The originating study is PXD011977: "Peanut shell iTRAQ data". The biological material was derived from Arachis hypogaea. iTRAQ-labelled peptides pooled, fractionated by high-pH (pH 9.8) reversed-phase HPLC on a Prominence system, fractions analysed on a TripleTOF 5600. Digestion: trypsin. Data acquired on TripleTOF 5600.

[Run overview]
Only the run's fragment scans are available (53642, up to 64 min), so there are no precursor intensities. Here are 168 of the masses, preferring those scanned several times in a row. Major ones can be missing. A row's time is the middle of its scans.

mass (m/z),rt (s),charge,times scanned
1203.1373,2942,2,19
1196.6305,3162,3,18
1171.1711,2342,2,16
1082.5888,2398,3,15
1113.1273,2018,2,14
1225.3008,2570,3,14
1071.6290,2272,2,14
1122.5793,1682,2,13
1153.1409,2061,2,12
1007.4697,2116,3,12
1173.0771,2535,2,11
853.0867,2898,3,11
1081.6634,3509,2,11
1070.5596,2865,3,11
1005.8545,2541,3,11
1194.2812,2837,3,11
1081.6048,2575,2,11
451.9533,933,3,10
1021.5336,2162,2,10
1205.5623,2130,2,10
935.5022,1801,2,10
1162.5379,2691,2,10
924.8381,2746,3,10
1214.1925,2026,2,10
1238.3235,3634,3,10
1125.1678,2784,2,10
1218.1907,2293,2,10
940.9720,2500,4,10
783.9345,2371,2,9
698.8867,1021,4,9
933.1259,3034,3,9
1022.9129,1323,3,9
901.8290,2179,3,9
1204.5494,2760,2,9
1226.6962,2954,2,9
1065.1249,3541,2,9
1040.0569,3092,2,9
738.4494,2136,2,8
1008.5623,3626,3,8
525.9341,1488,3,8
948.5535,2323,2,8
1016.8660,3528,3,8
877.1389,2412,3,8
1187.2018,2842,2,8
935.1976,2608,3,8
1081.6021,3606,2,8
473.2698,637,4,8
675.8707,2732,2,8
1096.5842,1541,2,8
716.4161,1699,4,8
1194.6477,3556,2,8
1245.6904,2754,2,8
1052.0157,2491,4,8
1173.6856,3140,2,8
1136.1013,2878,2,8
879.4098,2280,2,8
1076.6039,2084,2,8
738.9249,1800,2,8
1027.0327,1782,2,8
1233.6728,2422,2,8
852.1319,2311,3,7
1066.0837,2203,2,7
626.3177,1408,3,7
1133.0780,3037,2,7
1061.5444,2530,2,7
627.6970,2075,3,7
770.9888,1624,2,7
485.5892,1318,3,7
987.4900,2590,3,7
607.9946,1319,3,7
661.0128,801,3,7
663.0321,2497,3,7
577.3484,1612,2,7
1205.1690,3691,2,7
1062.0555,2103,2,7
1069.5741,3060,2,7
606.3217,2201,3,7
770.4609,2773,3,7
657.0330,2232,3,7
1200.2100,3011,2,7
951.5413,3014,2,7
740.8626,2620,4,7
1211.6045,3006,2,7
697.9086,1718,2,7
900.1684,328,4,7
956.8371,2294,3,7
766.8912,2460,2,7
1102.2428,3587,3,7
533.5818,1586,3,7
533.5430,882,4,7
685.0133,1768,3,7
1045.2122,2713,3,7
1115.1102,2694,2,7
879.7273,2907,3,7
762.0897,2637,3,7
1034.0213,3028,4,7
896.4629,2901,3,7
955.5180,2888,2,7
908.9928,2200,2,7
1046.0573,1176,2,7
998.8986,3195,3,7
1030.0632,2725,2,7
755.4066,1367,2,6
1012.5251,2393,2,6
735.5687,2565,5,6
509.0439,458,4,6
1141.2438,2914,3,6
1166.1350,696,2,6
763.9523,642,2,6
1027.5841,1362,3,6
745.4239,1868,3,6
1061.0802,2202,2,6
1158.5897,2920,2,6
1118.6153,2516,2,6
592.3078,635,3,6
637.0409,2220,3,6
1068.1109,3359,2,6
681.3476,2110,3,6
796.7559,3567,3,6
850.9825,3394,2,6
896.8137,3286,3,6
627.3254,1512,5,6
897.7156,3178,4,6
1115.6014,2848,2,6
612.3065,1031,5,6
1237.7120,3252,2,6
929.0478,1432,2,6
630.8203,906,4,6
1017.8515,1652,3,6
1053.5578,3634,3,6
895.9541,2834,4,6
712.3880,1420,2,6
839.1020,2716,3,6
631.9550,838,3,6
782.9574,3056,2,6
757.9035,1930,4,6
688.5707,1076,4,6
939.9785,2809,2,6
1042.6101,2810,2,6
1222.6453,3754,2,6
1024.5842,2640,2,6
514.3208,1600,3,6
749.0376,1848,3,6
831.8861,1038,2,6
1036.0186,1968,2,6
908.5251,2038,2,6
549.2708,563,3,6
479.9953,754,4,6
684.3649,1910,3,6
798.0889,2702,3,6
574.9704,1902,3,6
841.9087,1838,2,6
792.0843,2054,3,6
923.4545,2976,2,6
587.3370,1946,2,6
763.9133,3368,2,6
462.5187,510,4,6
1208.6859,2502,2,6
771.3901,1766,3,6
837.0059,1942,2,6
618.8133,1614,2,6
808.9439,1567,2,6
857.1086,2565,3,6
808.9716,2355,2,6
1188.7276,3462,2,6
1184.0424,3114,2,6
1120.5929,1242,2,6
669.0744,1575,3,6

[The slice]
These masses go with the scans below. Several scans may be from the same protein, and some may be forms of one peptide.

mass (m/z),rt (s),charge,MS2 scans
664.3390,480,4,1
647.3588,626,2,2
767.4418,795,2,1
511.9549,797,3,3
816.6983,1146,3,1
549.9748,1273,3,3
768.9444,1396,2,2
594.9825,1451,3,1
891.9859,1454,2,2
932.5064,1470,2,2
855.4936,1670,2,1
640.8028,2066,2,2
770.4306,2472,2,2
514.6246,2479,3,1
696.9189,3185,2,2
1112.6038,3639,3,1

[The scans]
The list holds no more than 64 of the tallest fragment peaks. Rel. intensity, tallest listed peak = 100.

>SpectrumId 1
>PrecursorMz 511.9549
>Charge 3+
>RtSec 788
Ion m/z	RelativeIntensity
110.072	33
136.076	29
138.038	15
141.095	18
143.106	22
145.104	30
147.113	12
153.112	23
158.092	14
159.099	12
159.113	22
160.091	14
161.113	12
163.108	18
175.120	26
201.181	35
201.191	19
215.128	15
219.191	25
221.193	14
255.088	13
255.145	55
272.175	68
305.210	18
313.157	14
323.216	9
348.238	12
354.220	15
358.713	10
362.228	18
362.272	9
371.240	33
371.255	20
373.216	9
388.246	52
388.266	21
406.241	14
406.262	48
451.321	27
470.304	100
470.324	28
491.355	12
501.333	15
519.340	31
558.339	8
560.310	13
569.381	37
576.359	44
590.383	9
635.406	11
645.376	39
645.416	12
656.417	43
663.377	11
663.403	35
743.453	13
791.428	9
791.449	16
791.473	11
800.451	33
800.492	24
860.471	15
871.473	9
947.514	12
Assignment: (itraq8)-TLGSAGSSVVVPR, 99%
Identified fragments: 158.092 is y1-NH3 | 175.120 is y1 | 255.145 is y2-NH3 | 272.175 is y2 | 354.220 is y3-NH3 | 371.240 is y3 | 406.262 is b1 | 470.304 is y4 | 491.355 is a2 | 501.333 is b2-H2O | 519.340 is b2 | 569.381 is y5 | 576.359 is b3 | 635.406 is a4 | 645.376 is b4-H2O | 656.417 is y6 | 663.403 is b4 | 743.453 is y7 | 791.449 is b6 | 800.451 is y8 | 860.471 is b7-H2O | 947.514 is b8-H2O

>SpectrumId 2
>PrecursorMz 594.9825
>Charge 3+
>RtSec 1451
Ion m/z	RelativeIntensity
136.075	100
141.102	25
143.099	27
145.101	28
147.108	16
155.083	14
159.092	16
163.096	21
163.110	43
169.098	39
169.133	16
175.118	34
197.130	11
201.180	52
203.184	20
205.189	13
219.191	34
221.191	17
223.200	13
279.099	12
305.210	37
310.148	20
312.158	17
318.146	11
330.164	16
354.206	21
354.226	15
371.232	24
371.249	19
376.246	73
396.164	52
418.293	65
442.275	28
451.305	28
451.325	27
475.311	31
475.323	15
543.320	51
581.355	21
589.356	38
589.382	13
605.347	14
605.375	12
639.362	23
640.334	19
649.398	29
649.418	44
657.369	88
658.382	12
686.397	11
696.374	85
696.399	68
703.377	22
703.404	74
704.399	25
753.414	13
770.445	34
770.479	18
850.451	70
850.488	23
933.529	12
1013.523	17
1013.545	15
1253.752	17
Assignment: (itraq8)-LYDPGYLNTAPVR, 99%
Identified fragments: 136.075 is Y immonium | 175.118 is y1 | 305.210 is whole tag | 318.146 is int PGY | 418.293 is b1 | 442.275 is y4 | 543.320 is y5 | 581.355 is b2 | 639.362 is y6-H2O | 640.334 is y6-NH3 | 657.369 is y6 | 696.399 is b3 | 753.414 is y7-NH3 | 770.445 is y7 | 850.451 is b5 | 933.529 is y8 | 1013.523 is b6

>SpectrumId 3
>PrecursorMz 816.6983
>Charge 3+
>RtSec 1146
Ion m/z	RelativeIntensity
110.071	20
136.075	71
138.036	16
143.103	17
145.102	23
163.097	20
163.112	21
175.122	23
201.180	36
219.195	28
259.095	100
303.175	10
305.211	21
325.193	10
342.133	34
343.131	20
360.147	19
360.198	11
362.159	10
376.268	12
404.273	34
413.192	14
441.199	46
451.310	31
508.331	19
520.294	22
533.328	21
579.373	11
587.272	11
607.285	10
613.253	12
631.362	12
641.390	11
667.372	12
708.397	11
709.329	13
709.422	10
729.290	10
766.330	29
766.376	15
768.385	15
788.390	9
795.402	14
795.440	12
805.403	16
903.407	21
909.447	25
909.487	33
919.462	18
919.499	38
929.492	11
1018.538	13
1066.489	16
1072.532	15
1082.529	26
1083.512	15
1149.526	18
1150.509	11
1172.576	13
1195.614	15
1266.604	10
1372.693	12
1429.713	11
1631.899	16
Assignment: (itraq8)-GGTFQNYYM(ox)YHGGTNFDR, 99%
Identified fragments: 110.071 is H immonium | 136.075 is Y immonium | 175.122 is y1 | 520.294 is b3 | 667.372 is b4 | 709.329 is y6 | 795.440 is b5 | 903.407 is y8 | 909.487 is b6 | 1066.489 is y9 | 1072.532 is b7

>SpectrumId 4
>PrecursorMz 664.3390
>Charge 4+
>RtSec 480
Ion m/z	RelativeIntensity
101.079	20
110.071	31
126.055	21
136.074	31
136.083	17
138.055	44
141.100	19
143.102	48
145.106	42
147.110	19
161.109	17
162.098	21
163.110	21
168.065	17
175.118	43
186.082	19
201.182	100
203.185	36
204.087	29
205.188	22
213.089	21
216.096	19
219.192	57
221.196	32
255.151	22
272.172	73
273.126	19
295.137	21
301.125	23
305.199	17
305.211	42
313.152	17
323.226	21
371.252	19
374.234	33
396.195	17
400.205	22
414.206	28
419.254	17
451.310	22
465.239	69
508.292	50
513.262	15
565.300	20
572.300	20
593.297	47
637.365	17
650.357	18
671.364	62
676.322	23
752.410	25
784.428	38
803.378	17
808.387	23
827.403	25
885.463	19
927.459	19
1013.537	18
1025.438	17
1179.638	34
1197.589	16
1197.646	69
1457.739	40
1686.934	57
Assignment: (itraq8)-C(cam)QTNC(cam)GK(itraq8)PSQTLYHVPR, 99%
Identified fragments: 110.071 is H immonium | 136.074 is Y immonium | 175.118 is y1 | 272.172 is y2 | 305.211 is whole tag | 465.239 is b1 | 508.292 is y4 | 565.300 is a2 | 593.297 is b2 | 650.357 is int C(cam)GK(itraq8) | 671.364 is y5 | 676.322 is b3-H2O | 784.428 is y6 | 808.387 is b4 | 885.463 is b10^2 | 927.459 is b11-NH3^2 | 1013.537 is y8 | 1025.438 is b6 | 1179.638 is y10-H2O | 1197.646 is y10 | 1457.739 is b7 | 1686.934 is y12

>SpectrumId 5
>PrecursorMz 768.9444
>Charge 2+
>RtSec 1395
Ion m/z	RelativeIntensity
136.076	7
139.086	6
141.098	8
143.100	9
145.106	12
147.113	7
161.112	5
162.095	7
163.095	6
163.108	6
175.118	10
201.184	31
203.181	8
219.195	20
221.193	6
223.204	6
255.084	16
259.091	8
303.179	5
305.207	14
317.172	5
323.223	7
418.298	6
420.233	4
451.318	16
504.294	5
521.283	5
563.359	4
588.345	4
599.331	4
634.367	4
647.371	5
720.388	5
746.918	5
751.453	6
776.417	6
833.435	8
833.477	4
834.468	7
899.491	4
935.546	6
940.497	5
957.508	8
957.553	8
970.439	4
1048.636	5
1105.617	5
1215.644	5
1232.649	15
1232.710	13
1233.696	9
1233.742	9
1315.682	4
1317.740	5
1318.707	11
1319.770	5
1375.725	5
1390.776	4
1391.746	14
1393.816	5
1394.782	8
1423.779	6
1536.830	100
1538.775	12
Assignment: K(itraq8)FGLLANWQR, 50% / (itraq8)-KFGLLANWQR, 5%
Identified fragments, taking the likeliest candidate: 175.118 is y1 | 303.179 is y2 | 563.359 is b2-NH3 | 940.497 is y8-NH3 | 957.508 is y8 | 1048.636 is b7

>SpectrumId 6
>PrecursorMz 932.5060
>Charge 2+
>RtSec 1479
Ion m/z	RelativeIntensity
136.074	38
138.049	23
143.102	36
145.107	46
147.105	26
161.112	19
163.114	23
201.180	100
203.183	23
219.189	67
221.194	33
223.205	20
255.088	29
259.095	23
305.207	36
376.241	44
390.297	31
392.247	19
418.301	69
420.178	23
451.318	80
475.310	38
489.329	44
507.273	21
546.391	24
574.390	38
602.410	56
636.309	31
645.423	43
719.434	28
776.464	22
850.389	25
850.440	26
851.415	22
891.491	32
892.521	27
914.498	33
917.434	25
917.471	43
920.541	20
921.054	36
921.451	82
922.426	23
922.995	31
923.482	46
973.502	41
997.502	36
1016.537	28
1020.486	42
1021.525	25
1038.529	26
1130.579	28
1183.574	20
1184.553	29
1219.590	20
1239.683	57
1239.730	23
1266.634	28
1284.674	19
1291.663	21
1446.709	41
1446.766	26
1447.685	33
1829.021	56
Assignment: (itraq8)-IGVAMDFSNSSK(itraq8), 99%
Identified fragments: 390.297 is a1 | 418.301 is b1 | 451.318 is y1 | 546.391 is a3 | 574.390 is b3 | 645.423 is b4 | 776.464 is b5 | 891.491 is b6 | 1219.590 is y8 | 1446.709 is y11

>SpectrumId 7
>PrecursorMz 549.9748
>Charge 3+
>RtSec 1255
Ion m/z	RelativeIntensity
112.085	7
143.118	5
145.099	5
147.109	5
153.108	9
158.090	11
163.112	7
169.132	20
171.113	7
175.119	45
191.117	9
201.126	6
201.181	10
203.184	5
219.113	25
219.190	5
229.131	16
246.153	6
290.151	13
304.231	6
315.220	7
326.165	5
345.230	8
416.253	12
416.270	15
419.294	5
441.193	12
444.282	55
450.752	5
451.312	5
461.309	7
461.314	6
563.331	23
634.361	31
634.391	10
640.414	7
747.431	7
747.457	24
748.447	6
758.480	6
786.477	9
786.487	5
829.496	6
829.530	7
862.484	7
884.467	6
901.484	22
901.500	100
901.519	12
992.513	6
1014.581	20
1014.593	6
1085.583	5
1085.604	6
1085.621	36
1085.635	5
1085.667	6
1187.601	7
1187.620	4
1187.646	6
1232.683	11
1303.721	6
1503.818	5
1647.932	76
Assignment: (itraq8)-RPVEDIAFAVAR, 50% / (itraq8)-RPVEDLAFAVAR, 50%
Identified fragments, taking the likeliest candidate: 143.118 is int AV-CO | 158.090 is y1-NH3 | 171.113 is int AV | 175.119 is y1 | 191.117 is int AF-CO | 219.113 is int AF | 229.131 is y2-NH3 | 246.153 is y2 | 290.151 is int AFA | 345.230 is y3 | 416.270 is y4 | 461.314 is b1 | 563.331 is y5 | 634.361 is y6 | 640.414 is b3-NH3 | 747.457 is y7 | 758.480 is a4 | 786.477 is b4 | 862.484 is y8 | 884.467 is b5-NH3 | 901.500 is b5 | 1014.593 is b6 | 1085.621 is b7 | 1187.646 is y11 | 1232.683 is b8 | 1303.721 is b9

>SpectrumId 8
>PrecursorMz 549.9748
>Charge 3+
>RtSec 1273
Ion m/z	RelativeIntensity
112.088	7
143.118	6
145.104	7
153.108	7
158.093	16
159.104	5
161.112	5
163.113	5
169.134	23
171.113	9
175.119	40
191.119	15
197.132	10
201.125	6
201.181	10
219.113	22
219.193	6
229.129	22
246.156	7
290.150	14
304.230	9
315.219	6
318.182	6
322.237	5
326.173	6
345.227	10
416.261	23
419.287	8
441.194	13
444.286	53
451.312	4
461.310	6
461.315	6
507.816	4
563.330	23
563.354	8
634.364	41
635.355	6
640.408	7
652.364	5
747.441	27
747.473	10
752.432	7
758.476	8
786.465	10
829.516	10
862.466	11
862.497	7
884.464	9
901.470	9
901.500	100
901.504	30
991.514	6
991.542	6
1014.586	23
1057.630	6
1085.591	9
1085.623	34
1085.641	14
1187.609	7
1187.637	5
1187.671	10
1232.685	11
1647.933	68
Assignment: (itraq8)-RPVEDIAFAVAR, 50% / (itraq8)-RPVEDLAFAVAR, 50%
Identified fragments, taking the likeliest candidate: 112.088 is R-NH3 immonium | 158.093 is y1-NH3 | 175.119 is y1 | 229.129 is y2-NH3 | 246.156 is y2 | 290.150 is int AFA | 318.182 is int FAV | 345.227 is y3 | 416.261 is y4 | 441.194 is int PVED | 461.315 is b1 | 563.330 is y5 | 634.364 is y6 | 640.408 is b3-NH3 | 652.364 is b9^2 | 747.441 is y7 | 758.476 is a4 | 786.465 is b4 | 862.466 is y8 | 884.464 is b5-NH3 | 901.504 is b5 | 991.514 is y9 | 1014.586 is b6 | 1057.630 is a7 | 1085.623 is b7 | 1187.637 is y11 | 1232.685 is b8 | 1647.933 is parent

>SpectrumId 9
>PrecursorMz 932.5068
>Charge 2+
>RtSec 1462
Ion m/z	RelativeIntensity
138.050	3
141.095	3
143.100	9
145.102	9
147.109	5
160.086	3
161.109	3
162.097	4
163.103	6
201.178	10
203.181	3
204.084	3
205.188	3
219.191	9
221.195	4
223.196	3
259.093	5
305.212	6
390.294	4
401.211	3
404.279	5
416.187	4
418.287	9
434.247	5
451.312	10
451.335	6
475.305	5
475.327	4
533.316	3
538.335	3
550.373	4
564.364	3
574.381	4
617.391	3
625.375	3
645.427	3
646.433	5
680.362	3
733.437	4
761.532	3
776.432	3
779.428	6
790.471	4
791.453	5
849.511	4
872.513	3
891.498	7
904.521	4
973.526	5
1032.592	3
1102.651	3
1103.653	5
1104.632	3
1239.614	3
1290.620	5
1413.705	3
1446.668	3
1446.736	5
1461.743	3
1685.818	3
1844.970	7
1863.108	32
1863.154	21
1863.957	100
Same precursor as scan 6 and at about the same time. Shared peaks include that scan's b3, b4, b6, y1 and y11.
Assignment: (itraq8)-IGVAMDFSNSSK(itraq8), 90%
Identified fragments: 305.212 is whole tag | 390.294 is a1 | 451.312 is y1 | 475.327 is b2 | 574.381 is b3 | 625.375 is y3 | 645.427 is b4 | 891.498 is b6 | 973.526 is y6 | 1239.614 is b9 | 1290.620 is y9 | 1413.705 is b11 | 1446.736 is y11

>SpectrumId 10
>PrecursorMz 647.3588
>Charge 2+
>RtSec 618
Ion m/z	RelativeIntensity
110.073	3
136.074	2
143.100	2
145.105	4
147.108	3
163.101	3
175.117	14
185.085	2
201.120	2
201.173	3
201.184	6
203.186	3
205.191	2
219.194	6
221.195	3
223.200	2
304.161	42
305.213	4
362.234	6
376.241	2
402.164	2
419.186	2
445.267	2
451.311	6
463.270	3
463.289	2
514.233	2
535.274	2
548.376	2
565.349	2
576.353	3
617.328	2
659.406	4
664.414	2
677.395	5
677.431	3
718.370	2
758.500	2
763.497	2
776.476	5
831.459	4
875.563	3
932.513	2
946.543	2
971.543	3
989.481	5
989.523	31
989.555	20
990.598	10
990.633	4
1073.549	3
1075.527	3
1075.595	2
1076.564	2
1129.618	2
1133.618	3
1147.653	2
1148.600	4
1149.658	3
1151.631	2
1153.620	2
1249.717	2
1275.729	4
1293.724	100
Assignment: (itraq8)-GTLTVVDER, 99%
Identified fragments: 175.117 is y1 | 304.161 is y2 | 305.213 is whole tag | 362.234 is b1 | 402.164 is y3-NH3 | 419.186 is y3 | 445.267 is b2-H2O | 463.289 is b2 | 548.376 is a3 | 617.328 is y5 | 659.406 is b4-H2O | 718.370 is y6 | 776.476 is b5 | 831.459 is y7 | 875.563 is b6 | 932.513 is y8 | 1293.724 is parent

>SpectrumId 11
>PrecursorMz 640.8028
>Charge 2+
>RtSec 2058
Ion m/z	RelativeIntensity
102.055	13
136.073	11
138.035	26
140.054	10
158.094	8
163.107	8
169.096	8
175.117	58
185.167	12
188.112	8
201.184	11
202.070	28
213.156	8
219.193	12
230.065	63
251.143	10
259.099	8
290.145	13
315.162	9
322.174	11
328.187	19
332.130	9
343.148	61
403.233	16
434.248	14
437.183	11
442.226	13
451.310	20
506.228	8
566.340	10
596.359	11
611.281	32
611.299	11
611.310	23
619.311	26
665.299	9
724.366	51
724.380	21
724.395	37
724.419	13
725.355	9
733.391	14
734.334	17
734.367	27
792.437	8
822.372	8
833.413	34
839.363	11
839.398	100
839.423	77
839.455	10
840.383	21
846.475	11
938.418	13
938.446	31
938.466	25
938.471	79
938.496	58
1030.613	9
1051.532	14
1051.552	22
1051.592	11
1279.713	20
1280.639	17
Assignment: no confident match

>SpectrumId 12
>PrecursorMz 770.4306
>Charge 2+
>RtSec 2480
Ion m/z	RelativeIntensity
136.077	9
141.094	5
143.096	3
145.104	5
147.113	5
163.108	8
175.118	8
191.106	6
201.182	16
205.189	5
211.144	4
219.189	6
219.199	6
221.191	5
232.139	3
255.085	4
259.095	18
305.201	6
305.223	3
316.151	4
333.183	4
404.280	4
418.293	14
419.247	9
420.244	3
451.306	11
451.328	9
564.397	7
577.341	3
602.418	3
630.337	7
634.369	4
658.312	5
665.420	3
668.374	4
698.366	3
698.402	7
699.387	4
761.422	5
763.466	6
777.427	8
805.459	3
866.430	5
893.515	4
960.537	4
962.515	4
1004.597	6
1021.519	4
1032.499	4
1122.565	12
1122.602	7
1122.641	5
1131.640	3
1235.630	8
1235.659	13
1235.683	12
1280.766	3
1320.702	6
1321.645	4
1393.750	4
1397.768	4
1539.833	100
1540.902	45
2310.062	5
Assignment: (itraq8)-LTEEVFAITGR, 90%
Identified fragments: 175.118 is y1 | 232.139 is y2 | 333.183 is y3 | 418.293 is b1 | 761.422 is parent-H2O^2 | 777.427 is b4 | 1021.519 is y9 | 1122.565 is y10

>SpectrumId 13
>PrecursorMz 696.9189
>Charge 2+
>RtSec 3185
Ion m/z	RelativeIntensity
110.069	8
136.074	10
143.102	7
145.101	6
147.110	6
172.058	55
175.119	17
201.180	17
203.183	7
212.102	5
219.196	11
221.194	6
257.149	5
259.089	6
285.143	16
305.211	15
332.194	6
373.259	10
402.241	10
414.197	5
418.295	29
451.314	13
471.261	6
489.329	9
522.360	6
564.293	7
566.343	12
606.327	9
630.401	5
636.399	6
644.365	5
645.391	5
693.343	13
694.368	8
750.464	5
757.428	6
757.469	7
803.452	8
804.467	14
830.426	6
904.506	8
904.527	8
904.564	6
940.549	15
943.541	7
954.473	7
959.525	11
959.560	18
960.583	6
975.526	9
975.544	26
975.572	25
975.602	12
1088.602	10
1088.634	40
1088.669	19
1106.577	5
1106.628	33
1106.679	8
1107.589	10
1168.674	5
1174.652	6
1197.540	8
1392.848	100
Assignment: (itraq8)-IAFILEQVR, 90%
Identified fragments: 175.119 is y1 | 305.211 is whole tag | 402.241 is y3 | 418.295 is b1 | 489.329 is b2 | 636.399 is b3 | 644.365 is y5 | 757.469 is y6 | 904.527 is y7 | 975.572 is y8 | 1392.848 is parent

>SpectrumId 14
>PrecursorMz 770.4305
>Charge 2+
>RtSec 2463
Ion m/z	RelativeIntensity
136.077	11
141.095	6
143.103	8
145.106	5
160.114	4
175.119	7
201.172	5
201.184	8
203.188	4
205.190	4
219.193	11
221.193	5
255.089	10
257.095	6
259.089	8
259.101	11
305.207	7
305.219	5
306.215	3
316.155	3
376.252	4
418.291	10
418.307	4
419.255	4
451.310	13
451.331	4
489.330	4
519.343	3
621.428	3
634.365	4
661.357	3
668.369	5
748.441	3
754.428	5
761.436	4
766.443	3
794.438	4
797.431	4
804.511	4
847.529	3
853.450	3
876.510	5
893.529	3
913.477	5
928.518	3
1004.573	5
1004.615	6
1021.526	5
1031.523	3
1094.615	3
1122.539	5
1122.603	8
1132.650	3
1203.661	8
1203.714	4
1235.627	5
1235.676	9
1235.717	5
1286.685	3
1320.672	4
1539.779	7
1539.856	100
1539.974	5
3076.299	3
Same precursor as scan 12 and at about the same time. The peaks in common include that scan's b1, y1 and y9.
Assignment: (itraq8)-LTEEVFAITGR, 90%
Identified fragments: 175.119 is y1 | 418.291 is b1 | 519.343 is b2 | 761.436 is parent-H2O^2 | 876.510 is b5 | 1021.526 is y9 | 1094.615 is b7

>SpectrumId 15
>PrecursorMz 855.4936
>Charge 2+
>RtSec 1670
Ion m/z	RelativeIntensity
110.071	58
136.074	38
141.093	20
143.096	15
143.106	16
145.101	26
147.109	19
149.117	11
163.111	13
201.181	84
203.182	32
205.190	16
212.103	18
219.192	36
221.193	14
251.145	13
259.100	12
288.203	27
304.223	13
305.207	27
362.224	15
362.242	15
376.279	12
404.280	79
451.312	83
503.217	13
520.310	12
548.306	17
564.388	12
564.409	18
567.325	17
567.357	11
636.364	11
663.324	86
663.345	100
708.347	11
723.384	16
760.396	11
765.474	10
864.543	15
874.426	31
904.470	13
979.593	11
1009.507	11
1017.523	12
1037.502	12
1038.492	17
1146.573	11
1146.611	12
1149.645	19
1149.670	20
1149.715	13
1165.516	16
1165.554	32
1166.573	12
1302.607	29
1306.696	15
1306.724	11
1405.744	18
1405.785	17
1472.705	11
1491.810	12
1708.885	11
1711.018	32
Assignment: (itraq8)-VYSSYLELK(itraq8), 99%
Identified fragments: 136.074 is Y immonium | 376.279 is a1 | 404.280 is b1 | 451.312 is y1 | 520.310 is y6-NH3^2 | 564.409 is y2 | 636.364 is b3-H2O | 723.384 is b4-H2O | 904.470 is b5 | 1146.611 is b7 | 1306.724 is y8

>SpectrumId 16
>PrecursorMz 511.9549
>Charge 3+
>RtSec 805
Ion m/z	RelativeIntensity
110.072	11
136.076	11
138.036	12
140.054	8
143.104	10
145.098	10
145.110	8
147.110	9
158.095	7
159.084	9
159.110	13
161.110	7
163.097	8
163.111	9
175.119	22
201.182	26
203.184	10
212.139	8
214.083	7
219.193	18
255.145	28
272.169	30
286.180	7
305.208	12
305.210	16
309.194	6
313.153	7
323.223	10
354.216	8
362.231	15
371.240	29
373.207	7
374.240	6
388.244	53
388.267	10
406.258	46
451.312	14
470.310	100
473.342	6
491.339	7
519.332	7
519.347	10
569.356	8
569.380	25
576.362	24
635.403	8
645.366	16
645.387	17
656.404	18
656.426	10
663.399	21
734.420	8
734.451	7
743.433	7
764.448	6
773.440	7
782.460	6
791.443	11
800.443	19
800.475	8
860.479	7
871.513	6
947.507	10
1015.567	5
Same precursor as scan 1 and at about the same time. Recurring here: that scan's b4, b6, y1, y2, y3, y4, y5 and y6.
Assignment: (itraq8)-TLGSAGSSVVVPR, 99%
Identified fragments: 158.095 is y1-NH3 | 175.119 is y1 | 255.145 is y2-NH3 | 272.169 is y2 | 354.216 is y3-NH3 | 371.240 is y3 | 373.207 is int SSVV | 406.258 is b1 | 470.310 is y4 | 519.347 is b2 | 569.380 is y5 | 576.362 is b3 | 635.403 is a4 | 645.387 is b4-H2O | 656.404 is y6 | 663.399 is b4 | 743.433 is y7 | 773.440 is b6-H2O | 782.460 is y8-H2O | 791.443 is b6 | 800.475 is y8 | 860.479 is b7-H2O | 871.513 is y9 | 947.507 is b8-H2O | 1015.567 is y11

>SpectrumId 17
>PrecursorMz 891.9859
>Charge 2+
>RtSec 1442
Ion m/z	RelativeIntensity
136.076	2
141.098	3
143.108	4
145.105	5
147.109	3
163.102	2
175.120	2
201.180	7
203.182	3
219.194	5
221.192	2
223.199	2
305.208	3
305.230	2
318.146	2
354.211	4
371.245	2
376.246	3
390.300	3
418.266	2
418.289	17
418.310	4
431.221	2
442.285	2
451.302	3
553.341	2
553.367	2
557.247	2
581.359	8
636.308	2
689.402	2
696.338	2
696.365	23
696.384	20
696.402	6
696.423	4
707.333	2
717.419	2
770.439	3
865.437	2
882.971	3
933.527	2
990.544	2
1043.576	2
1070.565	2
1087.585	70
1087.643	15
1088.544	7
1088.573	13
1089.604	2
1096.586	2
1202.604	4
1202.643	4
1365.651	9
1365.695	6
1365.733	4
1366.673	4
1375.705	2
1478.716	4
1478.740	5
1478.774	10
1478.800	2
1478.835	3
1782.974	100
The same neutral mass as scan 2, in a different charge state and at about the same time. Recurring here: scan 2's b1, b2, b3, y1, y4, y7 and y8.
Assignment: (itraq8)-LYDPGYLNTAPVR, 99%
Identified fragments: 136.076 is Y immonium | 175.120 is y1 | 318.146 is int PGY | 354.211 is y3-NH3 | 371.245 is y3 | 390.300 is a1 | 418.289 is b1 | 442.285 is y4 | 553.367 is a2 | 581.359 is b2 | 696.384 is b3 | 770.439 is y7 | 882.971 is parent-H2O^2 | 933.527 is y8 | 990.544 is y9 | 1070.565 is y10-NH3 | 1087.585 is y10 | 1202.604 is y11 | 1365.695 is y12 | 1782.974 is parent

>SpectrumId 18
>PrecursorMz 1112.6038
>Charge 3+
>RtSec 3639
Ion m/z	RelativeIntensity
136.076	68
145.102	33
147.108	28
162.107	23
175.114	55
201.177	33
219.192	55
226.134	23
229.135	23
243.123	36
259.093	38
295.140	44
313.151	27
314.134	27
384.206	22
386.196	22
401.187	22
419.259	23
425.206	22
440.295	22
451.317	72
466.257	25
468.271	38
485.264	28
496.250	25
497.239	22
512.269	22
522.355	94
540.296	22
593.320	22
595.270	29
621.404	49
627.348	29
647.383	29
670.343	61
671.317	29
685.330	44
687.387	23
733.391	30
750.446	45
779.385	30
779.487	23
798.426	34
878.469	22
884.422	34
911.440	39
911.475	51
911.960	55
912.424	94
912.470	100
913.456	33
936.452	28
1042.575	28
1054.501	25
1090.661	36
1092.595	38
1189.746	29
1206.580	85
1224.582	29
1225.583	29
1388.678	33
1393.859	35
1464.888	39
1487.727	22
Assignment: (itraq8)-YAMQNPQSYVASNIAGFVNLLEVAK(itraq8), 90%
Identified fragments: 136.076 is Y immonium | 295.140 is int PQS-H2O | 313.151 is int PQS | 451.317 is y1 | 468.271 is b1 | 522.355 is y2 | 670.343 is b3 | 798.426 is b4 | 912.470 is b5 | 1090.661 is y7 | 1189.746 is y8 | 1206.580 is b8-H2O | 1224.582 is b8 | 1225.583 is b8+i | 1393.859 is y10 | 1464.888 is y11

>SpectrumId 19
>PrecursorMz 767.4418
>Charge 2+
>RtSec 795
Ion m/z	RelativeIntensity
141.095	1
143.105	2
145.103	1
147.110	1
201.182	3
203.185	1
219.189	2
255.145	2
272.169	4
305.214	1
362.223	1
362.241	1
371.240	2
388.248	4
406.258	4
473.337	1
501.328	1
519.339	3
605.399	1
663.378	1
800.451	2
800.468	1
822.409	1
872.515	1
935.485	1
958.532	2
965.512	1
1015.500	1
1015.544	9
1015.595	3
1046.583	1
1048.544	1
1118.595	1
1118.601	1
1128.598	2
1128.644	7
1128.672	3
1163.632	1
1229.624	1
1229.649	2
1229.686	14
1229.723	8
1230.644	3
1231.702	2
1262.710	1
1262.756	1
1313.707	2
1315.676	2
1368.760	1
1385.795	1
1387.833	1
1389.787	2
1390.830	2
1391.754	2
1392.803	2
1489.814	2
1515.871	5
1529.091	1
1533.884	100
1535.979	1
Same neutral mass as scan 1, in a different charge state and at about the same time. Shared peaks include scan 1's b1, b2, y2, y3 and y8.
Assignment: (itraq8)-TLGSAGSSVVVPR, 99%
Identified fragments: 255.145 is y2-NH3 | 272.169 is y2 | 371.240 is y3 | 406.258 is b1 | 501.328 is b2-H2O | 519.339 is b2 | 800.468 is y8 | 958.532 is y10 | 965.512 is b8 | 1015.544 is y11 | 1046.583 is b9-H2O | 1128.644 is y12 | 1163.632 is b10 | 1262.710 is b11 | 1533.884 is parent

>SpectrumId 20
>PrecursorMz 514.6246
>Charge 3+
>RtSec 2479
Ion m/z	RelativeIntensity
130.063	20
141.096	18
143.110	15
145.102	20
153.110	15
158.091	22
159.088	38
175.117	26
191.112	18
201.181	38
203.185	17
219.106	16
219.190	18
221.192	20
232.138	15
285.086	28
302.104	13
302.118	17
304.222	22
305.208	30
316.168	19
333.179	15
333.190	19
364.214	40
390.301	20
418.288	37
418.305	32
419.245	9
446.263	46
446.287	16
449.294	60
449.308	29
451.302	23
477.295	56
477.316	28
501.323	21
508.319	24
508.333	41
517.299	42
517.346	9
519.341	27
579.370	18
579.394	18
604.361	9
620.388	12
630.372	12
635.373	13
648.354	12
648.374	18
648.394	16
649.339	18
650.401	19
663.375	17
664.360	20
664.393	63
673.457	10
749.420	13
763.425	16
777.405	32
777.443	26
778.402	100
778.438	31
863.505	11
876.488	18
Assignment: (itraq8)-LTEEVFAITGR picked at isotope +2, 99%
Identified fragments: 158.091 is y1-NH3 | 175.117 is y1 | 232.138 is y2 | 305.208 is whole tag | 316.168 is y3-NH3 | 333.190 is y3 | 390.301 is a1 | 418.305 is b1 | 446.263 is y4 | 501.323 is b2-H2O | 517.299 is y5 | 519.341 is b2 | 620.388 is a3 | 630.372 is b3-H2O | 648.394 is b3 | 664.360 is y6 | 763.425 is y7 | 777.443 is b4 | 876.488 is b5

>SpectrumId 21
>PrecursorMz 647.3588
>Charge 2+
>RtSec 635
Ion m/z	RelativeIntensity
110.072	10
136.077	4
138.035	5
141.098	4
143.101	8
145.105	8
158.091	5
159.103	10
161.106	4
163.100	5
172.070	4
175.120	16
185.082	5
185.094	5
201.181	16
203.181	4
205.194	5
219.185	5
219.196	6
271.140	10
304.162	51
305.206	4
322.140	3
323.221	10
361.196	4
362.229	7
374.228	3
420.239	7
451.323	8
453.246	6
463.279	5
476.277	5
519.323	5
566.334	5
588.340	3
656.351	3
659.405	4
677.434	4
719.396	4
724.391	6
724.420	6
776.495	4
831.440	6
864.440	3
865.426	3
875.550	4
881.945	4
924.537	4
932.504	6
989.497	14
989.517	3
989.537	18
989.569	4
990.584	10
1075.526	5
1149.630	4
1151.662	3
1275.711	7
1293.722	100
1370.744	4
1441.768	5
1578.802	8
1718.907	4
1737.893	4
Same precursor as scan 10 and at about the same time. The peaks in common include that scan's b1, b2, b6, y1, y2 and y8.
Assignment: (itraq8)-GTLTVVDER, 99%
Identified fragments: 158.091 is y1-NH3 | 175.120 is y1 | 304.162 is y2 | 362.229 is b1 | 463.279 is b2 | 659.405 is b4-H2O | 776.495 is b5 | 875.550 is b6 | 932.504 is y8 | 990.584 is b7

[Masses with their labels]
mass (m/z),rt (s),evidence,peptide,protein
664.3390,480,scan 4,(itraq8)-C(cam)QTNC(cam)GK(itraq8)PSQTLYHVPR,Beta-galactosidase (A0A445BVV8)
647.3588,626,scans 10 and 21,(itraq8)-GTLTVVDER,Citrate synthase (A0A445C3L9)
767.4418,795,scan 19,(itraq8)-TLGSAGSSVVVPR,UBC core domain-containing protein (A0A445E7J6)
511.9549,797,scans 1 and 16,(itraq8)-TLGSAGSSVVVPR,UBC core domain-containing protein (A0A445E7J6)
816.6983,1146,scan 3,(itraq8)-GGTFQNYYM(ox)YHGGTNFDR,Beta-galactosidase (A0A445BVV8)
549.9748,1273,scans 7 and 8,(itraq8)-RPVEDIAFAVAR (I or L uncertain),Beta-galactosidase (A0A445BVV8)
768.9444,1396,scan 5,K(itraq8)FGLLANWQR (uncertain),"UBC core domain-containing protein (A0A445E7J6), if the peptide is right"
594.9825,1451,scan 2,(itraq8)-LYDPGYLNTAPVR,Citrate synthase (A0A445C3L9)
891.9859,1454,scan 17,(itraq8)-LYDPGYLNTAPVR,Citrate synthase (A0A445C3L9)
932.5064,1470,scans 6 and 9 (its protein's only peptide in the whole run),(itraq8)-IGVAMDFSNSSK(itraq8),UspA domain-containing protein (A0A445AJS0) (rests on one peptide)
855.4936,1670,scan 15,(itraq8)-VYSSYLELK(itraq8),Aconitate hydratase (A0A444WUR2)
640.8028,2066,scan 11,unassigned,-
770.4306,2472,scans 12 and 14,(itraq8)-LTEEVFAITGR,Citrate synthase (A0A445C3L9)
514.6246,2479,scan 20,(itraq8)-LTEEVFAITGR picked at isotope +2,Citrate synthase (A0A445C3L9)
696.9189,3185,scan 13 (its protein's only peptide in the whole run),(itraq8)-IAFILEQVR,Uncharacterized protein (A0A444X539) (rests on one peptide)
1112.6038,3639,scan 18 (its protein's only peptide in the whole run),(itraq8)-YAMQNPQSYVASNIAGFVNLLEVAK(itraq8),UDP-glucuronate 4-epimerase (A0A444ZC36) (rests on one peptide)

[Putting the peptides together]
- Scans 2, 10, 12, 14, 17, 20 and 21: 3 peptides of Citrate synthase (Ahy_A07g031372, A0A445C3L9). These scans cover residues 52-60, 94-106 and 422-432 of its 554 residues.
- Scans 3, 4, 7 and 8: 3 peptides of Beta-galactosidase (Ahy_A08g039298, A0A445BVV8). These scans cover residues 285-296, 301-318 and 707-723 of its 865 residues.